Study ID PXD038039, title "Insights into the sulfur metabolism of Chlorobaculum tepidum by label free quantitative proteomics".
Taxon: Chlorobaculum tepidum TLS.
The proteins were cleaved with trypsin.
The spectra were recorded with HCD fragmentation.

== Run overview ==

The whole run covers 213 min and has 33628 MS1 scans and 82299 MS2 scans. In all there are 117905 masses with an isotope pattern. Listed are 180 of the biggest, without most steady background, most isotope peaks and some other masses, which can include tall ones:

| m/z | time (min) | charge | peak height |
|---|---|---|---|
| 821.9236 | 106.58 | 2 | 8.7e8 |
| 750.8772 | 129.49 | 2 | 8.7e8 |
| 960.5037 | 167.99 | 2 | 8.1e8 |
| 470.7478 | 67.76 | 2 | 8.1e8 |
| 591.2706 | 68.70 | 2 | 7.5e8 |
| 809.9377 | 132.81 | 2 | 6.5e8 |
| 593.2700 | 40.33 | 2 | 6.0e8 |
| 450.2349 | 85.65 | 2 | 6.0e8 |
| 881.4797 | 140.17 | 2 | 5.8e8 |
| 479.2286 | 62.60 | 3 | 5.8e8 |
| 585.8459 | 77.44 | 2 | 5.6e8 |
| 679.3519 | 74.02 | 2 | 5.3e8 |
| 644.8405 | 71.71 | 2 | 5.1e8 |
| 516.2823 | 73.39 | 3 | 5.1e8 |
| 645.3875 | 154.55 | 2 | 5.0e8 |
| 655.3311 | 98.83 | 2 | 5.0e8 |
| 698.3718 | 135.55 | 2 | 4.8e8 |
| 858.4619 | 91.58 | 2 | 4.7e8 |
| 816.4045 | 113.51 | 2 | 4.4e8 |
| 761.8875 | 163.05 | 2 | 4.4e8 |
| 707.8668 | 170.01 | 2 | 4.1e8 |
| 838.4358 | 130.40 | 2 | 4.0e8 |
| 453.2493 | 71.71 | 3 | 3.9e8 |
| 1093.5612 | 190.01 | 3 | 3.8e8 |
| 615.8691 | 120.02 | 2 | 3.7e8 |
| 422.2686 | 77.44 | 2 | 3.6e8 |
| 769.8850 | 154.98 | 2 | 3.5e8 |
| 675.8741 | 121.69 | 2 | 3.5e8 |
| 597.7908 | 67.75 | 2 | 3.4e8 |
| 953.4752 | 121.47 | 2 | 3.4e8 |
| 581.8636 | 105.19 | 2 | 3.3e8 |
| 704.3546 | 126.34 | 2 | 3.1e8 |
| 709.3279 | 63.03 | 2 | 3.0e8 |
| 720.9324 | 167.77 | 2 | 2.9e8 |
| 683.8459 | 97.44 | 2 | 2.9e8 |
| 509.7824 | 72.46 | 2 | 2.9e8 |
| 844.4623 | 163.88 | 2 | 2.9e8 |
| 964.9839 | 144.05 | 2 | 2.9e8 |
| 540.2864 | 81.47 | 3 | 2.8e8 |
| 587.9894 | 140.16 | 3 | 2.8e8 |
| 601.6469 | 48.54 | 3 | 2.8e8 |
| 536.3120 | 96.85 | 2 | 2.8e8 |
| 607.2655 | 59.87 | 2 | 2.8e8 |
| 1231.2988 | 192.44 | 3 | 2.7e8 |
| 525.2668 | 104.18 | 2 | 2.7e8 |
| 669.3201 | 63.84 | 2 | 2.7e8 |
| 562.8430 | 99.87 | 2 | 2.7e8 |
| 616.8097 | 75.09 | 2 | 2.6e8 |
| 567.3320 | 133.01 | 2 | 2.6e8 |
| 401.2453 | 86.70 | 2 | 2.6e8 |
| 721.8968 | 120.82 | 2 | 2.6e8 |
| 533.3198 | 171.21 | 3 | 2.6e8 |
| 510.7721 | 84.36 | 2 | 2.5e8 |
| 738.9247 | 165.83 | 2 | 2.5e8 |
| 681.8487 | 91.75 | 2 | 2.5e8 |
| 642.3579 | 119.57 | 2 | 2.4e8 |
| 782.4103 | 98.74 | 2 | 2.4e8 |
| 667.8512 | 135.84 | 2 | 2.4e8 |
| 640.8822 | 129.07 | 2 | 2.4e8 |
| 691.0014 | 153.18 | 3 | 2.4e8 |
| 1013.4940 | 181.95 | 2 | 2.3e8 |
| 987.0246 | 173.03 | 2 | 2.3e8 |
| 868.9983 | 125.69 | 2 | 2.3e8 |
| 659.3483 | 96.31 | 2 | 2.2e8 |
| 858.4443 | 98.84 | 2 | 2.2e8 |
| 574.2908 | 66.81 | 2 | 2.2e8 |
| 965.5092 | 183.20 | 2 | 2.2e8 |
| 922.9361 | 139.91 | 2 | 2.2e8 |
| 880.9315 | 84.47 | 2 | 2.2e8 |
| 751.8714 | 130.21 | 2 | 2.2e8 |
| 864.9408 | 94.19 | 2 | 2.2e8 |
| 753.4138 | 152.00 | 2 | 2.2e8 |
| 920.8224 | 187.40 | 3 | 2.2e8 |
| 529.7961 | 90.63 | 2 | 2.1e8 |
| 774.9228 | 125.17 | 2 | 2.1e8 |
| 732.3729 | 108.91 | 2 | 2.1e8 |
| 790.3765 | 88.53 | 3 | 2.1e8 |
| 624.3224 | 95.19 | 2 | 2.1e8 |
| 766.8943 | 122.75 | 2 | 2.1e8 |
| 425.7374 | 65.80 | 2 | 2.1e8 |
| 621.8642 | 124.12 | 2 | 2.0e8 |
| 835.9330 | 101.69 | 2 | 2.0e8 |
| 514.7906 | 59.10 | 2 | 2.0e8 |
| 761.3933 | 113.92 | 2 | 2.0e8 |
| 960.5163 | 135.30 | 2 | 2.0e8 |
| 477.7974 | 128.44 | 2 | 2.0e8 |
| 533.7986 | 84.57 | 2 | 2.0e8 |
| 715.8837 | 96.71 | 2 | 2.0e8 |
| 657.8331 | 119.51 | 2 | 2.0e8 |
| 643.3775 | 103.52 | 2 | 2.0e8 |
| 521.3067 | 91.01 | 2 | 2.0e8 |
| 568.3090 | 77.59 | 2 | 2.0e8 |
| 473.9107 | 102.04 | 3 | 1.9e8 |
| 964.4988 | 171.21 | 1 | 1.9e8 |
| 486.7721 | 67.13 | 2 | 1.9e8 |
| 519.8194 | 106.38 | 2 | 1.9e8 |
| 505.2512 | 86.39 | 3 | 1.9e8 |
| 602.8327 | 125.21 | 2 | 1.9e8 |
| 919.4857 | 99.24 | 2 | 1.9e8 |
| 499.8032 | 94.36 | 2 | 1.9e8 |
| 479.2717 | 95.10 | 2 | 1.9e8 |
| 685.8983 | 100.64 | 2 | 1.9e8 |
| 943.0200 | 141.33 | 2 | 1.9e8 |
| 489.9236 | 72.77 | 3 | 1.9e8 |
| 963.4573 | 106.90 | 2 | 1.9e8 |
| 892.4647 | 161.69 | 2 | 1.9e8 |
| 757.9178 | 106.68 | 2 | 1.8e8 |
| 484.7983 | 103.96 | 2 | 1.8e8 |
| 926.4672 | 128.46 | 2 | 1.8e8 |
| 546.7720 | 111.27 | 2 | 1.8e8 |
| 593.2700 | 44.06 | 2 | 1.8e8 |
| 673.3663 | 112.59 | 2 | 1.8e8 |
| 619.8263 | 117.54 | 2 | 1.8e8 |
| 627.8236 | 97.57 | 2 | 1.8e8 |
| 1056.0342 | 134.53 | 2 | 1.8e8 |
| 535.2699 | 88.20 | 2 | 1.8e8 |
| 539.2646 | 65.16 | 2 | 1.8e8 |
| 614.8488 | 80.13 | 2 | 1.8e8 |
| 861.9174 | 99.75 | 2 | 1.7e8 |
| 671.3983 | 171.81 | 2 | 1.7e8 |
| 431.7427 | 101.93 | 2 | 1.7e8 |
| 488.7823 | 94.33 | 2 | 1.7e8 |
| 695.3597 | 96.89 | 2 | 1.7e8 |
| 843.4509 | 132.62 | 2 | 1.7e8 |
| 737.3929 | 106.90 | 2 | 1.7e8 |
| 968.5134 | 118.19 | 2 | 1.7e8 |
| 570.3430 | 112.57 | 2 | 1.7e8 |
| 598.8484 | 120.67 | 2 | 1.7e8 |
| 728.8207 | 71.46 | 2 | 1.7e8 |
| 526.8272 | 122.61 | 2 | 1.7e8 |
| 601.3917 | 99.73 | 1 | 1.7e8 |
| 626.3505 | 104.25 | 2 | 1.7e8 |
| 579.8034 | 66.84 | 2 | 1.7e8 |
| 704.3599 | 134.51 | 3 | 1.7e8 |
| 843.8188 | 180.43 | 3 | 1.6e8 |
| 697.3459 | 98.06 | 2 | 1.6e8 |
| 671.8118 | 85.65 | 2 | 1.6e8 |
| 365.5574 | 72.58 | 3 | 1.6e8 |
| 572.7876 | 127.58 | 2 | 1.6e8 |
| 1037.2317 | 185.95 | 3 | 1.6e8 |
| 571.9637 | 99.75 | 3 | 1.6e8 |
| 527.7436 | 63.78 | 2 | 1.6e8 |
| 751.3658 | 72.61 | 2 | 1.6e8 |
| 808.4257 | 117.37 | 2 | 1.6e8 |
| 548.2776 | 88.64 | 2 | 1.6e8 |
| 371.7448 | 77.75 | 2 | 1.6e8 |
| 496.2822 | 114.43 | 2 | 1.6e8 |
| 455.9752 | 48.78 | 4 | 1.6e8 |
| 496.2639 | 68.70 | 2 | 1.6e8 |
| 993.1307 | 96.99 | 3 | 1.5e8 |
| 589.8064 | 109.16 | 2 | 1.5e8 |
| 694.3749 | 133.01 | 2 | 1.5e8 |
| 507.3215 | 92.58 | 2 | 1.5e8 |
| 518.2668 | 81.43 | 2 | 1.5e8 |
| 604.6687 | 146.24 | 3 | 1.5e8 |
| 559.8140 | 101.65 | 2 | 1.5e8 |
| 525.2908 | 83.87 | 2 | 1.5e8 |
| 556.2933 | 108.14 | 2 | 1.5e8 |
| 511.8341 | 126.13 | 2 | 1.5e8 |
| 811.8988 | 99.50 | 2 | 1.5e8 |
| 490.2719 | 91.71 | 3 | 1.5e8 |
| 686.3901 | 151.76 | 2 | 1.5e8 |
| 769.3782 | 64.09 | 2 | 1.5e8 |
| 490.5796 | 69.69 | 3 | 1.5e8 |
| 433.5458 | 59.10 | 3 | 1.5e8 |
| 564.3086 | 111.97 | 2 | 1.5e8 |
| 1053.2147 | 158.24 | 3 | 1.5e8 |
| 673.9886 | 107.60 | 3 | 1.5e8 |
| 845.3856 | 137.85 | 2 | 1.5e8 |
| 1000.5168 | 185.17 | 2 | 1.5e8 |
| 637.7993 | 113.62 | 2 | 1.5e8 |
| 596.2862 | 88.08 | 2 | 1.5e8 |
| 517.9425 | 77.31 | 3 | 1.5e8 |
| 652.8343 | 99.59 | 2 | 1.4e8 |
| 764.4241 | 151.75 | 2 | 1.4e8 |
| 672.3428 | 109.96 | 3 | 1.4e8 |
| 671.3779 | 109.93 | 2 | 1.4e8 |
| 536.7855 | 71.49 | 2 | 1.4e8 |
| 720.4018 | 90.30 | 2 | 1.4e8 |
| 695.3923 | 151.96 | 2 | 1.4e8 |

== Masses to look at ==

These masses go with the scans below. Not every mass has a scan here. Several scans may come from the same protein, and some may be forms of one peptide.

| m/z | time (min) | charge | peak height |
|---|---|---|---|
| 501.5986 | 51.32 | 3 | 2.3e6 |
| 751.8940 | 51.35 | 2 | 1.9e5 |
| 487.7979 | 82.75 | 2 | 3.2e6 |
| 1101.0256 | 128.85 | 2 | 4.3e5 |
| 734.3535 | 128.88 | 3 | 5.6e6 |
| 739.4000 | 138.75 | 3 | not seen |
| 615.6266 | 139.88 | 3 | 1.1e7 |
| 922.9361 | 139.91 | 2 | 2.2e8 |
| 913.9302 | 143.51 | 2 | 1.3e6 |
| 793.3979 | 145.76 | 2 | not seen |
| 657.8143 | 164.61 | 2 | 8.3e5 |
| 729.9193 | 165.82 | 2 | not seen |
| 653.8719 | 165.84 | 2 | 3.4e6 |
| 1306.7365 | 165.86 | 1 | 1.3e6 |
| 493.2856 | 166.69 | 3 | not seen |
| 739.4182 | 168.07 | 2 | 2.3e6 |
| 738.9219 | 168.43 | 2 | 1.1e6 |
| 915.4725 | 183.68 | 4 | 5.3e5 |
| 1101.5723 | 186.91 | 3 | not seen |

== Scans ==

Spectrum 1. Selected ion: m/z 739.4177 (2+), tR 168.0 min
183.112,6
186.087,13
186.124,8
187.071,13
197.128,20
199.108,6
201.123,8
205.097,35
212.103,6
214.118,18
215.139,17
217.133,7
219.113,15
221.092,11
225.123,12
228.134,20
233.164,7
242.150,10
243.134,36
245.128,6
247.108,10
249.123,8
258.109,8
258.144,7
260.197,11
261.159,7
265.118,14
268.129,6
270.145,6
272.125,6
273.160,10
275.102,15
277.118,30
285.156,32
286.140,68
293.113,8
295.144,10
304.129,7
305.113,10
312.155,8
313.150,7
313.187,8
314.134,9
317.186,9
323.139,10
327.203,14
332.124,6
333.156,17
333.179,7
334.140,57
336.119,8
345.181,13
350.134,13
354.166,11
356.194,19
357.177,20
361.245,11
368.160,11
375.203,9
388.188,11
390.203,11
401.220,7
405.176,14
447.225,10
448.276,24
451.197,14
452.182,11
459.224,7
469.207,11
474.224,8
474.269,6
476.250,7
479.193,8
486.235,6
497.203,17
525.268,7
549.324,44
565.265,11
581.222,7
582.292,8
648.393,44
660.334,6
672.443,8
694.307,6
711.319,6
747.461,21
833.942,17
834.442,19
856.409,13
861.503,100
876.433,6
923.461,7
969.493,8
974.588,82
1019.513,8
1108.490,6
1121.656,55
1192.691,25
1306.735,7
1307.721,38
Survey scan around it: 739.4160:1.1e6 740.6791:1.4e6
Peptide: AVN(+0.98)AFINVVTSTLK
Match confidence: 98%
Fragment annotation: {"258.14": "a3", "260.20": "y2", "268.13": "b3-H2O", "286.14": "b3", "313.19": "int(NVV)", "327.20": "int(INV)", "334.14": "int(N(+0.98)AF)", "357.18": "b4", "361.25": "y3", "375.20": "int(FIN)", "447.23": "int(N(+0.98)AFI)", "448.28": "y4", "474.27": "int(FINV)", "486.24": "b5-H2O", "549.32": "y5", "648.39": "y6", "747.46": "y7", "861.50": "y8", "974.59": "y9", "1121.66": "y10", "1192.69": "y11", "1307.72": "y12"}

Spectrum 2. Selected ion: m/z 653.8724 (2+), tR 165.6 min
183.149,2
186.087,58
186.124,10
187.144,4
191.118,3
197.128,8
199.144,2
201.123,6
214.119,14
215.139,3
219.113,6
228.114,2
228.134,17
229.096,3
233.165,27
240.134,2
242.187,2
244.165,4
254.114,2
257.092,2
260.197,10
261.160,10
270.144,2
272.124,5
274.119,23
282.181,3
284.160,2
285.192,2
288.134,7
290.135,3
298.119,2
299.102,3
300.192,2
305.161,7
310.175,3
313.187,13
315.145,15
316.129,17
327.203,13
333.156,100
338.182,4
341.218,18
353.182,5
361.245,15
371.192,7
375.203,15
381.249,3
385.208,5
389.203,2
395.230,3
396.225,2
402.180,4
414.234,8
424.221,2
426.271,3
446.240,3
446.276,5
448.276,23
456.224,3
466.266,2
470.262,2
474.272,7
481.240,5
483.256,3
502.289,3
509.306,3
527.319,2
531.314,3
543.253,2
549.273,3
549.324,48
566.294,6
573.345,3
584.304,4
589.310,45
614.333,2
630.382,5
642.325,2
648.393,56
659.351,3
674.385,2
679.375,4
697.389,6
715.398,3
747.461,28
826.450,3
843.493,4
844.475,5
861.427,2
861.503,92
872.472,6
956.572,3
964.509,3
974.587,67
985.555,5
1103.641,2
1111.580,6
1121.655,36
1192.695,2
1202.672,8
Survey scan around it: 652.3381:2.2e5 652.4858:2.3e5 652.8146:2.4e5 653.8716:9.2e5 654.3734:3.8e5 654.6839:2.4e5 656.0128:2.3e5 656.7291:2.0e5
Against scan 1, the neutral mass is about 171.09 Da lighter. Shared peaks include scan 1's y4, y5, y6, y7, y8, y9, y10 and y11. Moved by the same mass: that scan's b4 to 186.09 (b2 here).
Peptide: NAFINVVTSTLK
Match confidence: 99%
Fragment annotation: {"186.09": "b2", "186.12": "int(NV-CO)", "187.14": "int(TL-CO)", "191.12": "int(AF-CO)", "197.13": "int(TL-H2O)", "199.14": "int(VV)", "201.12": "int(VT)", "214.12": "int(NV)", "215.14": "int(TL)", "219.11": "int(AF)", "228.13": "int(IN)", "233.17": "int(FI-CO)", "242.19": "y2-H2O", "260.20": "y2", "261.16": "int(FI)", "272.12": "int(TST-H2O)", "282.18": "int(VVT-H2O)", "290.14": "int(TST)", "300.19": "int(VVT)", "305.16": "a3", "313.19": "int(NVV)", "315.15": "b3-H2O", "316.13": "b3-NH3", "327.20": "int(INV)", "333.16": "b3", "361.25": "y3", "375.20": "int(FIN)", "389.20": "int(VTST)", "414.23": "int(NVVT)", "426.27": "int(INVV)", "446.24": "b4", "448.28": "y4", "474.27": "int(FINV)", "531.31": "y5-H2O", "543.25": "b5-NH3", "549.32": "y5", "630.38": "y6-H2O", "642.33": "b6-NH3", "648.39": "y6", "659.35": "b6", "747.46": "y7", "843.49": "y8-H2O", "844.48": "y8-NH3", "861.50": "y8", "956.57": "y9-H2O", "974.59": "y9", "1103.64": "y10-H2O", "1121.66": "y10", "1192.70": "y11"}

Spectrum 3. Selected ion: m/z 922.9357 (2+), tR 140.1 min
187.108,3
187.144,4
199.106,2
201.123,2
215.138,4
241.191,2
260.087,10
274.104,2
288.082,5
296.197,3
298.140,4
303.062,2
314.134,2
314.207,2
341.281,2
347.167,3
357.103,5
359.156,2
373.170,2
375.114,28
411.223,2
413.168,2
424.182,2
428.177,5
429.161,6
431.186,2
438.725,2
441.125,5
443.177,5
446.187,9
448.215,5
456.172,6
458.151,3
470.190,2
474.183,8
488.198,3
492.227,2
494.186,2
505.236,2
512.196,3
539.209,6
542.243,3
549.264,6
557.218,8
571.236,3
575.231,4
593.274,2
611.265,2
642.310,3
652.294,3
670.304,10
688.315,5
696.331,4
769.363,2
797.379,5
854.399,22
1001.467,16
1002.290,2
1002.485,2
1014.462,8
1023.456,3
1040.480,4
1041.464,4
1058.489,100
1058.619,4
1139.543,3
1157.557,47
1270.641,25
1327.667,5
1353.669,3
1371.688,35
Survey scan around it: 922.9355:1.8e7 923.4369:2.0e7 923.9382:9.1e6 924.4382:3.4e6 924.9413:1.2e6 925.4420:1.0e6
Peptide: SGDDVTLVGFGTFTTGDR
Match confidence: 99%
Fragment annotation: {"187.14": "int(TL-CO)", "201.12": "int(VT)", "215.14": "int(TL)", "260.09": "b3", "274.10": "int(TGD)", "288.08": "int(GDD)", "296.20": "int(VTL-H2O)", "314.21": "int(VTL)", "347.17": "y3", "357.10": "b4-H2O", "375.11": "b4", "431.19": "y4-NH3", "446.19": "a5", "448.22": "y4", "456.17": "b5-H2O", "474.18": "b5", "492.23": "y9-H2O 2+", "549.26": "y5", "557.22": "b6-H2O", "575.23": "b6", "670.30": "b7-H2O", "688.32": "b7", "696.33": "y6", "797.38": "y7", "854.40": "y8", "1001.47": "y9", "1040.48": "y10-H2O", "1041.46": "y10-NH3", "1058.49": "y10", "1139.54": "y11-H2O", "1157.56": "y11", "1270.64": "y12", "1353.67": "y13-H2O", "1371.69": "y13"}

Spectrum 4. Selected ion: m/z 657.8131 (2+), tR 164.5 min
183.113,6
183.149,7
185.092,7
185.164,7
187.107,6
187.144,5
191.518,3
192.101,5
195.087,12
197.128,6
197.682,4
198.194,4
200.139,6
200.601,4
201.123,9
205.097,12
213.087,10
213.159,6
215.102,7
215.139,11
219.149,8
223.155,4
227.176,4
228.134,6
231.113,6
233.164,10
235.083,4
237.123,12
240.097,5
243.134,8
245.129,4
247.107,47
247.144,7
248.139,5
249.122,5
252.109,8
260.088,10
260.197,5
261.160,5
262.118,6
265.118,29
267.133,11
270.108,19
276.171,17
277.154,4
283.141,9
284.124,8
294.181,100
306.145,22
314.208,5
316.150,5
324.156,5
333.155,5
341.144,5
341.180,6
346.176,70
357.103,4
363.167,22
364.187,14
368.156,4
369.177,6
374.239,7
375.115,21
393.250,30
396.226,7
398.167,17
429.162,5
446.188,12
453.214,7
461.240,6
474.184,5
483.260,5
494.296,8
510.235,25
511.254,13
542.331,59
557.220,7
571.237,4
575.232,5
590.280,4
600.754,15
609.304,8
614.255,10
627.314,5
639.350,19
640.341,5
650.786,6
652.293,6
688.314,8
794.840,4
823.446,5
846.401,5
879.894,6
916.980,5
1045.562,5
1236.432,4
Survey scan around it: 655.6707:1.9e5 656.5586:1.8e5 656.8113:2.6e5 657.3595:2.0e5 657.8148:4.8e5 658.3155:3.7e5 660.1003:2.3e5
Against scan 3, the neutral mass is about 530.25 Da lighter. Shared peaks include that scan's b3, b4, b5, b6 and b7. Shifted by that mass: that scan's y7 to 267.13 (y2 here), y8 to 324.16 (y3 here), y11 to 627.31 (y6 here).
Peptide: SGDDVTLVGFGTF
Match confidence: 90%
Fragment annotation: {"249.12": "y2-H2O", "260.09": "b3", "267.13": "y2", "306.15": "y3-H2O", "324.16": "y3", "357.10": "b4-H2O", "375.12": "b4", "446.19": "a5", "453.21": "y4-H2O", "474.18": "b5", "510.24": "y5-H2O", "557.22": "b6-H2O", "575.23": "b6", "609.30": "y6-H2O", "627.31": "y6", "688.31": "b7"}

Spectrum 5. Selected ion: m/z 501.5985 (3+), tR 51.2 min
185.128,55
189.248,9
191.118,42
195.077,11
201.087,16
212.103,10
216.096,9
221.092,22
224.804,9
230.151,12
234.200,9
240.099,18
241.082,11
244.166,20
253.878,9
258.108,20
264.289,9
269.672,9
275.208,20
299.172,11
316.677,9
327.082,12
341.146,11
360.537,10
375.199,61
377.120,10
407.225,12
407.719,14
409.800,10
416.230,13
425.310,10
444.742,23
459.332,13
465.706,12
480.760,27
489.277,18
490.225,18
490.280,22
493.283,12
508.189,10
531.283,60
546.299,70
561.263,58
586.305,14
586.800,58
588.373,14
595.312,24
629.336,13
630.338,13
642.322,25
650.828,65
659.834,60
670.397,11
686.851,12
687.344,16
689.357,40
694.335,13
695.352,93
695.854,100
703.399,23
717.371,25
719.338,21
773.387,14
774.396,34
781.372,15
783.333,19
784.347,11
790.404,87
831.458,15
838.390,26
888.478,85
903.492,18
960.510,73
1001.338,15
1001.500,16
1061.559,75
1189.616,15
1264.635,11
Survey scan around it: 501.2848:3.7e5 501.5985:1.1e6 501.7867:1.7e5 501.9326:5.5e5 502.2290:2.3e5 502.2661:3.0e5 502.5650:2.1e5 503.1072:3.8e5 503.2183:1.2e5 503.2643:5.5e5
Peptide: IAEQTGLTKADAER
Match confidence: 99%
Fragment annotation: {"185.13": "b2", "201.09": "int(AE)", "230.15": "int(TK)", "240.10": "int(EQ-H2O)", "258.11": "int(EQ)", "375.20": "y3", "480.76": "y9 2+", "490.23": "y4", "531.28": "y10 2+", "561.26": "y5", "586.31": "y11-H2O 2+", "586.80": "y11-NH3 2+", "595.31": "y11 2+", "650.83": "y12-H2O 2+", "659.83": "y12 2+", "689.36": "y6", "695.35": "y13 2+", "695.85": "y13 2+ isotope", "790.40": "y7", "903.49": "y8", "960.51": "y9", "1061.56": "y10", "1189.62": "y11"}

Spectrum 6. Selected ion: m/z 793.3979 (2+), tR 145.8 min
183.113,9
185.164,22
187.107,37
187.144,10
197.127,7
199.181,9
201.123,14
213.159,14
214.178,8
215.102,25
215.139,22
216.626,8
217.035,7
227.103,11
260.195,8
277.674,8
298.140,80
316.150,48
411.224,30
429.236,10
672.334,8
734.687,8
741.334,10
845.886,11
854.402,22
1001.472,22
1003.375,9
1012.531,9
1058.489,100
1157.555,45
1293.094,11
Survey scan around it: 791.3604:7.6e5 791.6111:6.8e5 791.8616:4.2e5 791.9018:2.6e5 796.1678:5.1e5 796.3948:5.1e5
Relative to scan 3, this peptide measures about 259.08 Da lighter. The peaks in common include that scan's y8, y9, y10 and y11. Moved by the same mass: scan 3's b5 to 215.10 (b2 here), b6 to 316.15 (b3 here), b7 to 429.24 (b4 here).
Peptide: DVTLVGFGTFTTGDR
Match confidence: 90%
Fragment annotation: {"183.11": "int(VT-H2O)", "185.16": "int(LV-CO)", "187.11": "a2", "187.14": "int(TL-CO)", "197.13": "int(TL-H2O)", "201.12": "int(VT)", "213.16": "int(LV)", "215.10": "b2", "215.14": "int(TL)", "298.14": "b3-H2O", "316.15": "b3", "411.22": "b4-H2O", "429.24": "b4", "854.40": "y8", "1001.47": "y9", "1058.49": "y10", "1157.56": "y11"}

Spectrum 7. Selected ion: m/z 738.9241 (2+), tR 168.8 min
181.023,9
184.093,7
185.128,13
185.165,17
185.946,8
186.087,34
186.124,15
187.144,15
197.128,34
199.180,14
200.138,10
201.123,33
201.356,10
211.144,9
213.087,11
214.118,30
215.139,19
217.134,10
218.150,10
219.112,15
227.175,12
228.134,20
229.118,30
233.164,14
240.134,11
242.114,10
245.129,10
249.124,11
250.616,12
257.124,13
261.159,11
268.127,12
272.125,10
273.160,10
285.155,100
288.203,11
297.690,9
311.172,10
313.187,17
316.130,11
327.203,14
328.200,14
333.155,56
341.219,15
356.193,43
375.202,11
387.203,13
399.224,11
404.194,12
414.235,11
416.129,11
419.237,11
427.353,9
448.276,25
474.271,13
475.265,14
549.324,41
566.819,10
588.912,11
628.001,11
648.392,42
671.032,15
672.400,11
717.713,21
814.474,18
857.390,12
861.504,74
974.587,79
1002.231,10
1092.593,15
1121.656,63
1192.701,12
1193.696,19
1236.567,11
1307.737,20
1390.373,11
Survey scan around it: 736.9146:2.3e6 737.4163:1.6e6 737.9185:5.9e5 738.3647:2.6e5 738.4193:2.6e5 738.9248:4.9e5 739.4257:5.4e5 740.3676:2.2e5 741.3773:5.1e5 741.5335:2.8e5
Against scan 1, this peptide measures about 0.99 Da lighter. The peaks in common include that scan's y4, y5, y6, y8, y9, y10 and y11. Shifted by that mass: scan 1's b3 to 285.16, b4 to 356.19.
Peptide: AVNAFINVVTSTLK
Match confidence: 99%
Fragment annotation: {"268.13": "b3-NH3", "285.16": "b3", "313.19": "int(NVV)", "327.20": "int(INV)", "328.20": "a4", "333.16": "int(NAF)", "356.19": "b4", "375.20": "int(FIN)", "414.24": "int(NVVT)", "448.28": "y4", "474.27": "int(FINV)", "549.32": "y5", "648.39": "y6", "861.50": "y8", "974.59": "y9", "1121.66": "y10", "1192.70": "y11"}

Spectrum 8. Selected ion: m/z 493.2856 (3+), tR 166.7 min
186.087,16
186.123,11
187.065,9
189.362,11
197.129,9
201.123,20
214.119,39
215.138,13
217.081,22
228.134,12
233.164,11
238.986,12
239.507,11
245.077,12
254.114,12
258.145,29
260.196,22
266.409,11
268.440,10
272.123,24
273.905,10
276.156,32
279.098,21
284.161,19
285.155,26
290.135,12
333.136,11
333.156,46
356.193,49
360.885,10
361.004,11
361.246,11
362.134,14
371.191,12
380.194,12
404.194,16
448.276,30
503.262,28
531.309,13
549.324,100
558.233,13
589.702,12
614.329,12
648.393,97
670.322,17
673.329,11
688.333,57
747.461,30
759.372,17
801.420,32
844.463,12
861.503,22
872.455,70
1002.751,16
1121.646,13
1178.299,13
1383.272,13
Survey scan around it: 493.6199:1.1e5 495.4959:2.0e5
Peptide: AVNAFINVVTSTLK with an M+1 precursor
Match confidence: 99%
Fragment annotation: {"260.20": "y2", "272.12": "int(TST-H2O)", "285.16": "b3", "290.14": "int(TST)", "333.16": "int(NAF)", "356.19": "b4", "361.25": "y3", "448.28": "y4", "503.26": "b5", "531.31": "y5-H2O", "549.32": "y5", "648.39": "y6", "747.46": "y7", "861.50": "y8", "1121.65": "y10"}

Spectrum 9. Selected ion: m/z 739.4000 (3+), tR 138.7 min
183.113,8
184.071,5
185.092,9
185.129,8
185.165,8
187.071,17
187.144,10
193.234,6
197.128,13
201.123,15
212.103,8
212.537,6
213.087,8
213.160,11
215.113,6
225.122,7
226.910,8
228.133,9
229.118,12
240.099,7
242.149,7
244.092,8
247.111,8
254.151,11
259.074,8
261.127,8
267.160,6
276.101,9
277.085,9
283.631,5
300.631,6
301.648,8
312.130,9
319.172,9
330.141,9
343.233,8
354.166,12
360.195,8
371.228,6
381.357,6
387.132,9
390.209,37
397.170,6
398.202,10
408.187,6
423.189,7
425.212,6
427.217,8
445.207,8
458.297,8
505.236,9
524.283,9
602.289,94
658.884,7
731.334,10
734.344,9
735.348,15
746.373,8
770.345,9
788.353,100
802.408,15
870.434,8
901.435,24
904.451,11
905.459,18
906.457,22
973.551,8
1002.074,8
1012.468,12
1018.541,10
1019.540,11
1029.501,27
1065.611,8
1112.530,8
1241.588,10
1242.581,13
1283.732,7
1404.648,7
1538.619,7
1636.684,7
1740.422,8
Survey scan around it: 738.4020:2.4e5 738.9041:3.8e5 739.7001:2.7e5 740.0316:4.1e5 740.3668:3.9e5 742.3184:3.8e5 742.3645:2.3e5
Peptide: not identified
Seems to contain ions of: GANSLVVTAVEM(+15.99)QLGEPDASGR (3+, m/z 739.70): y3 319.17, b4 330.14, y4 390.21, y5 505.24, y6 602.29, y7 731.33, y8 788.35, y9 901.44, y10 1029.50, y13 1404.65

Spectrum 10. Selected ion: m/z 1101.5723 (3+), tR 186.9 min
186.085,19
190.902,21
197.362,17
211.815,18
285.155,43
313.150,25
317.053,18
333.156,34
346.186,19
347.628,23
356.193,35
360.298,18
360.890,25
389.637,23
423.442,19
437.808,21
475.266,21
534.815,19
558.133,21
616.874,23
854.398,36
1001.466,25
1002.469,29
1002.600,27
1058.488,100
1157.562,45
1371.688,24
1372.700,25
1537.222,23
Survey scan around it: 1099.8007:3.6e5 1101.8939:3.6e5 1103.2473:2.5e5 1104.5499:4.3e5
Relative to scan 3, this peptide measures about 1457.84 Da heavier. Shared peaks include scan 3's y8, y9, y10, y11 and y13.
Peptide: AVNAFINVVTSTLKSGDDVTLVGFGTFTTGDR
Match confidence: 60%
Fragment annotation: {"285.16": "b3", "333.16": "int(NAF)", "356.19": "b4", "854.40": "y8", "1001.47": "y9", "1002.47": "y9 isotope", "1058.49": "y10", "1157.56": "y11", "1371.69": "y13", "1372.70": "y13 isotope"}

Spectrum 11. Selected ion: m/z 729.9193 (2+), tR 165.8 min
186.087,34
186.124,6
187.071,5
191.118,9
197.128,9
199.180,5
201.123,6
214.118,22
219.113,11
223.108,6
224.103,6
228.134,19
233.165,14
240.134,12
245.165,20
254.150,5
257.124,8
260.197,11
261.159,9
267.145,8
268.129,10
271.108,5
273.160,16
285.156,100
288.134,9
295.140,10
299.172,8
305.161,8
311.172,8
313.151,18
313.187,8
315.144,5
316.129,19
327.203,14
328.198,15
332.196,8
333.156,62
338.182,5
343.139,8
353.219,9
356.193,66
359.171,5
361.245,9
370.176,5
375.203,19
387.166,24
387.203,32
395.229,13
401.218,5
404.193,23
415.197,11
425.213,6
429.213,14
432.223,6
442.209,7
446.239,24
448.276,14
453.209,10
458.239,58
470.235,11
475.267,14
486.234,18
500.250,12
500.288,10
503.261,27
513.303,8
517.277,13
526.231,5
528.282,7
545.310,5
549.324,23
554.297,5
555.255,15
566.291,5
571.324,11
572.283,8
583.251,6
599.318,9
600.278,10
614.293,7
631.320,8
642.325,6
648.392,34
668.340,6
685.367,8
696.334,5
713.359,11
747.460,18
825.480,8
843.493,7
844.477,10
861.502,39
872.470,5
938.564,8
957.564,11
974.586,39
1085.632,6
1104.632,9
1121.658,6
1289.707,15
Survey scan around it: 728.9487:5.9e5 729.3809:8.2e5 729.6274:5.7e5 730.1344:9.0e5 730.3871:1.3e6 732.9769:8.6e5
Peptide: unknown

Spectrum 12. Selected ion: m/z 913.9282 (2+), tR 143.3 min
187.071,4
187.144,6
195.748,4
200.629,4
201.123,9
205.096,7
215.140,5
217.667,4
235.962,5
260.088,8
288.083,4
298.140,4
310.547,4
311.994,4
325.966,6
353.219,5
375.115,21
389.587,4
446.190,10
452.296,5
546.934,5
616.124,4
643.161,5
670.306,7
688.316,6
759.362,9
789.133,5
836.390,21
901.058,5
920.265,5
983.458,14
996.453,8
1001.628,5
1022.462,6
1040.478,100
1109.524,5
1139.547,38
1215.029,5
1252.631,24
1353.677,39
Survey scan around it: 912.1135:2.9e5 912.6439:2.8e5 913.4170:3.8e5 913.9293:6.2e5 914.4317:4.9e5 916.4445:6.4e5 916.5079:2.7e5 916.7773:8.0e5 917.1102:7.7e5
Peptide: SGDDVTLVGFGTFTTGD(-18.01)R
Match confidence: 10%
Close rivals: SGDDVTLVGFGT(-18.01)FTTGDR, probability 10%; SGDDVTLVGFGTFT(-18.01)TGDR, probability 10%; SGDDVTLVGFGTFTT(-18.01)GDR, probability 10%
The peaks do not settle the modification site.
Fragment annotation for the leading candidate: {"187.14": "int(TL-CO)", "201.12": "int(VT)", "205.10": "int(GF)", "215.14": "int(TL)", "260.09": "b3", "288.08": "int(GDD)", "375.12": "b4", "670.31": "b7-H2O", "688.32": "b7", "836.39": "y8", "983.46": "y9", "1022.46": "y10-H2O", "1040.48": "y10", "1139.55": "y11", "1252.63": "y12", "1353.68": "y13"}

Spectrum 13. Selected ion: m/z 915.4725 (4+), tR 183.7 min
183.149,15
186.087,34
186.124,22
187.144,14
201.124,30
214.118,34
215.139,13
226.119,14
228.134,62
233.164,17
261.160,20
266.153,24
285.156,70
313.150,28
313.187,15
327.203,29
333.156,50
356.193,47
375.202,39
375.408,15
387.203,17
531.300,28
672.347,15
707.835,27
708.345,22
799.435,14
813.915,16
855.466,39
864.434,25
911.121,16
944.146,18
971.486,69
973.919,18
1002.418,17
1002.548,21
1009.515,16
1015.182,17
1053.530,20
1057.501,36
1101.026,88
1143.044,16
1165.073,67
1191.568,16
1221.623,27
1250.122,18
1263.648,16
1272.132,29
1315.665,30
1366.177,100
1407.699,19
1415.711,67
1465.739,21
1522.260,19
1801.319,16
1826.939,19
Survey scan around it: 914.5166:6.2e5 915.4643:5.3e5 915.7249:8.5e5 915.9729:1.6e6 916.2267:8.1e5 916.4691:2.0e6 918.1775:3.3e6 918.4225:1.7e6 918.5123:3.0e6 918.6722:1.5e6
Peptide: AVNAFINVVTSTLKSGDDVTLVGFGTFTTGDRAER
Match confidence: 99%
Fragment annotation: {"186.09": "int(NA)", "186.12": "int(VN-CO)", "187.14": "int(TL-CO)", "201.12": "int(VT)", "214.12": "int(VN)", "215.14": "int(TL)", "228.13": "int(IN)", "233.16": "int(FI-CO)", "261.16": "int(FI)", "266.15": "y4 2+", "285.16": "b3", "313.19": "int(NVV)", "327.20": "int(INV)", "333.16": "int(NAF)", "356.19": "b4", "375.20": "y3", "531.30": "y4", "707.84": "y13 2+", "813.92": "y15 2+", "864.43": "y16 2+", "911.12": "y26 3+", "944.15": "y27 3+", "971.49": "y18 2+", "1015.18": "y29 3+", "1057.50": "y20 2+", "1101.03": "y21 2+", "1165.07": "y22 2+", "1221.62": "y23 2+", "1272.13": "y24 2+", "1315.67": "y25 2+", "1366.18": "y26 2+", "1415.71": "y27 2+", "1522.26": "y29 2+", "1826.94": "y17"}

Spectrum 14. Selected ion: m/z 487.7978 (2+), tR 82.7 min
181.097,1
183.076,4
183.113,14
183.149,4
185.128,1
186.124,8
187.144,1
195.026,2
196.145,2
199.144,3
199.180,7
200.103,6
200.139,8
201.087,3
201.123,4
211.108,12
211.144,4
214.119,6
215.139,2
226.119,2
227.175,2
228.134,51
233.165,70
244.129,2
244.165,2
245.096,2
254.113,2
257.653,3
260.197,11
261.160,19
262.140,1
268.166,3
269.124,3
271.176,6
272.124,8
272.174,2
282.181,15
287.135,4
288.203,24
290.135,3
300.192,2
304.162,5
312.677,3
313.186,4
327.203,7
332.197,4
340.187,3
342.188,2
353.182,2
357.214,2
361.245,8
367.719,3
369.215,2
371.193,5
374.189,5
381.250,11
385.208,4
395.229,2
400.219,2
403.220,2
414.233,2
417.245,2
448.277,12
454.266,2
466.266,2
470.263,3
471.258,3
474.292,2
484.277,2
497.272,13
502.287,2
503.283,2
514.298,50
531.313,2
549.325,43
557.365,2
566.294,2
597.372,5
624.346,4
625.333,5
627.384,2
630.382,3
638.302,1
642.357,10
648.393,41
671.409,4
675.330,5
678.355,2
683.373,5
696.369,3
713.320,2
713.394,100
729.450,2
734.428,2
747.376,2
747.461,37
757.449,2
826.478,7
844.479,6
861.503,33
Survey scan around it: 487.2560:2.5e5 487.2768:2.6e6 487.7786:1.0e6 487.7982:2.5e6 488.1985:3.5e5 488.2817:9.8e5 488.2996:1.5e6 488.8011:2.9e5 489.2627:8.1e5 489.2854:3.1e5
Relative to scan 2, the neutral mass is about 332.15 Da lighter. Recurring here: scan 2's y2, y3, y4, y5, y6, y7 and y8. Shifted by that mass: that scan's b6 to 327.20 (b3 here).
Peptide: INVVTSTLK
Match confidence: 99%
Fragment annotation: {"200.14": "a2", "211.11": "b2-NH3", "228.13": "b2", "260.20": "y2", "272.12": "int(TST-H2O)", "282.18": "int(VVT-H2O)", "290.14": "int(TST)", "300.19": "int(VVT)", "313.19": "int(NVV)", "327.20": "b3", "361.25": "y3", "403.22": "int(TSTL)", "414.23": "int(NVVT)", "448.28": "y4", "531.31": "y5-H2O", "549.33": "y5", "630.38": "y6-H2O", "648.39": "y6", "729.45": "y7-H2O", "747.46": "y7", "844.48": "y8-NH3", "861.50": "y8"}

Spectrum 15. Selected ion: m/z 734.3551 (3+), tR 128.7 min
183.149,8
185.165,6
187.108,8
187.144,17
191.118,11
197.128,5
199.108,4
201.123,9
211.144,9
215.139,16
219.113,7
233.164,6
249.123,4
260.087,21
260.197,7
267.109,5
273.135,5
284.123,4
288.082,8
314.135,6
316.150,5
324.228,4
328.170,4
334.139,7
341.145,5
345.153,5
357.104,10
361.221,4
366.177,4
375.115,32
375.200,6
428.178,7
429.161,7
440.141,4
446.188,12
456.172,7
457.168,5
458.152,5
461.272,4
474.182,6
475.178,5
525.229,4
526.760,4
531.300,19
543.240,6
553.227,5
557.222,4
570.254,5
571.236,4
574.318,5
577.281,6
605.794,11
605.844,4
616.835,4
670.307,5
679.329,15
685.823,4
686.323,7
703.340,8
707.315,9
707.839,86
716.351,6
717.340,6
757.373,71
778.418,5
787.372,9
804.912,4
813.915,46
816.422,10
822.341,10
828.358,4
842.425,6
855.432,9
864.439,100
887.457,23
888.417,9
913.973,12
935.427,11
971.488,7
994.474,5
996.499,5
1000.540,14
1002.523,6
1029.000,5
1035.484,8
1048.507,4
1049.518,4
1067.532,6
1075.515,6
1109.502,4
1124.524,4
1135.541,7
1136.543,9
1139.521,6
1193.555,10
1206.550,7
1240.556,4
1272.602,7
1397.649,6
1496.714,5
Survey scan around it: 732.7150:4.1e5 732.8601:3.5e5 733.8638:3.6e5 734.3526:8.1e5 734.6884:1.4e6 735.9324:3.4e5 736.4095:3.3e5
Against scan 3, this peptide measures about 356.19 Da heavier. The peaks in common include that scan's b3, b4 and b5.
Peptide: SGDDVTLVGFGTFTTGDRAER
Match confidence: 99%
Fragment annotation: {"187.14": "int(TL-CO)", "197.13": "int(TL-H2O)", "201.12": "int(VT)", "215.14": "int(TL)", "249.12": "int(TF)", "260.09": "b3", "288.08": "int(GDD)", "316.15": "int(DVT)", "357.10": "b4-H2O", "375.12": "b4", "375.20": "y3", "446.19": "a5", "456.17": "b5-H2O", "474.18": "b5", "526.76": "y9 2+", "531.30": "y4", "557.22": "b6-H2O", "577.28": "y10 2+", "605.79": "y11 2+", "670.31": "b7-H2O", "679.33": "y12 2+", "686.32": "y6-NH3", "707.84": "y13 2+", "757.37": "y14 2+", "804.91": "y15-H2O 2+", "813.92": "y15 2+", "855.43": "y16-H2O 2+", "864.44": "y16 2+", "888.42": "y8-NH3", "913.97": "y17 2+", "971.49": "y18 2+", "1029.00": "y19 2+", "1035.48": "y9-NH3", "1135.54": "y10-H2O", "1136.54": "y10-NH3", "1193.56": "y11-NH3", "1397.65": "b14", "1496.71": "y14-NH3"}

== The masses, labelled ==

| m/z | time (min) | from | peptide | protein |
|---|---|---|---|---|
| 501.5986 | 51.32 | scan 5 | IAEQTGLTKADAER | hupB |
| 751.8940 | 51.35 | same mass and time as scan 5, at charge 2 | IAEQTGLTKADAER | hupB |
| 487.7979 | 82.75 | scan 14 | INVVTSTLK | hupB |
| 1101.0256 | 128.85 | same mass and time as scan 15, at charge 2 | SGDDVTLVGFGTFTTGDRAER | hupB |
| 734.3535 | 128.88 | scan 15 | SGDDVTLVGFGTFTTGDRAER | hupB |
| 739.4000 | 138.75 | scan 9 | unlabelled | - |
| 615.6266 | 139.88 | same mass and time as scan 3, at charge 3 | SGDDVTLVGFGTFTTGDR | hupB |
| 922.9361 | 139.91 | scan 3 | SGDDVTLVGFGTFTTGDR | hupB |
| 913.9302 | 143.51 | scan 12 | SGDDVTLVGFGTFTTGD(-18.01)R (only a guess) | hupB, if the peptide is right |
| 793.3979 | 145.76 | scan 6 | DVTLVGFGTFTTGDR | hupB |
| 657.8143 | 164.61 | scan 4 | SGDDVTLVGFGTF | hupB |
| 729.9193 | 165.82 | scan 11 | unlabelled | - |
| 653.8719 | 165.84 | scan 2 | NAFINVVTSTLK | hupB |
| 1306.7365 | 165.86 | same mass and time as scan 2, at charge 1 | NAFINVVTSTLK | hupB |
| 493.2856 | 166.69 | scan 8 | AVNAFINVVTSTLK with an M+1 precursor | hupB |
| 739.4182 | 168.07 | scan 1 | AVN(+0.98)AFINVVTSTLK | hupB |
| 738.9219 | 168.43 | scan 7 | AVNAFINVVTSTLK | hupB |
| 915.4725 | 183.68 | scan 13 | AVNAFINVVTSTLKSGDDVTLVGFGTFTTGDRAER | hupB |
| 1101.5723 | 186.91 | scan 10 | AVNAFINVVTSTLKSGDDVTLVGFGTFTTGDR (uncertain) | hupB, if the peptide is right |

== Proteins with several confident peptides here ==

- Scans 1, 2, 3, 4, 5, 6, 7, 8, 13, 14 and 15: 9 peptides of DNA-binding protein HU-beta (hupB, Q8KG10). These scans cover residues 10-58 of its 91 residues. Scans 10 and 12 may belong here too.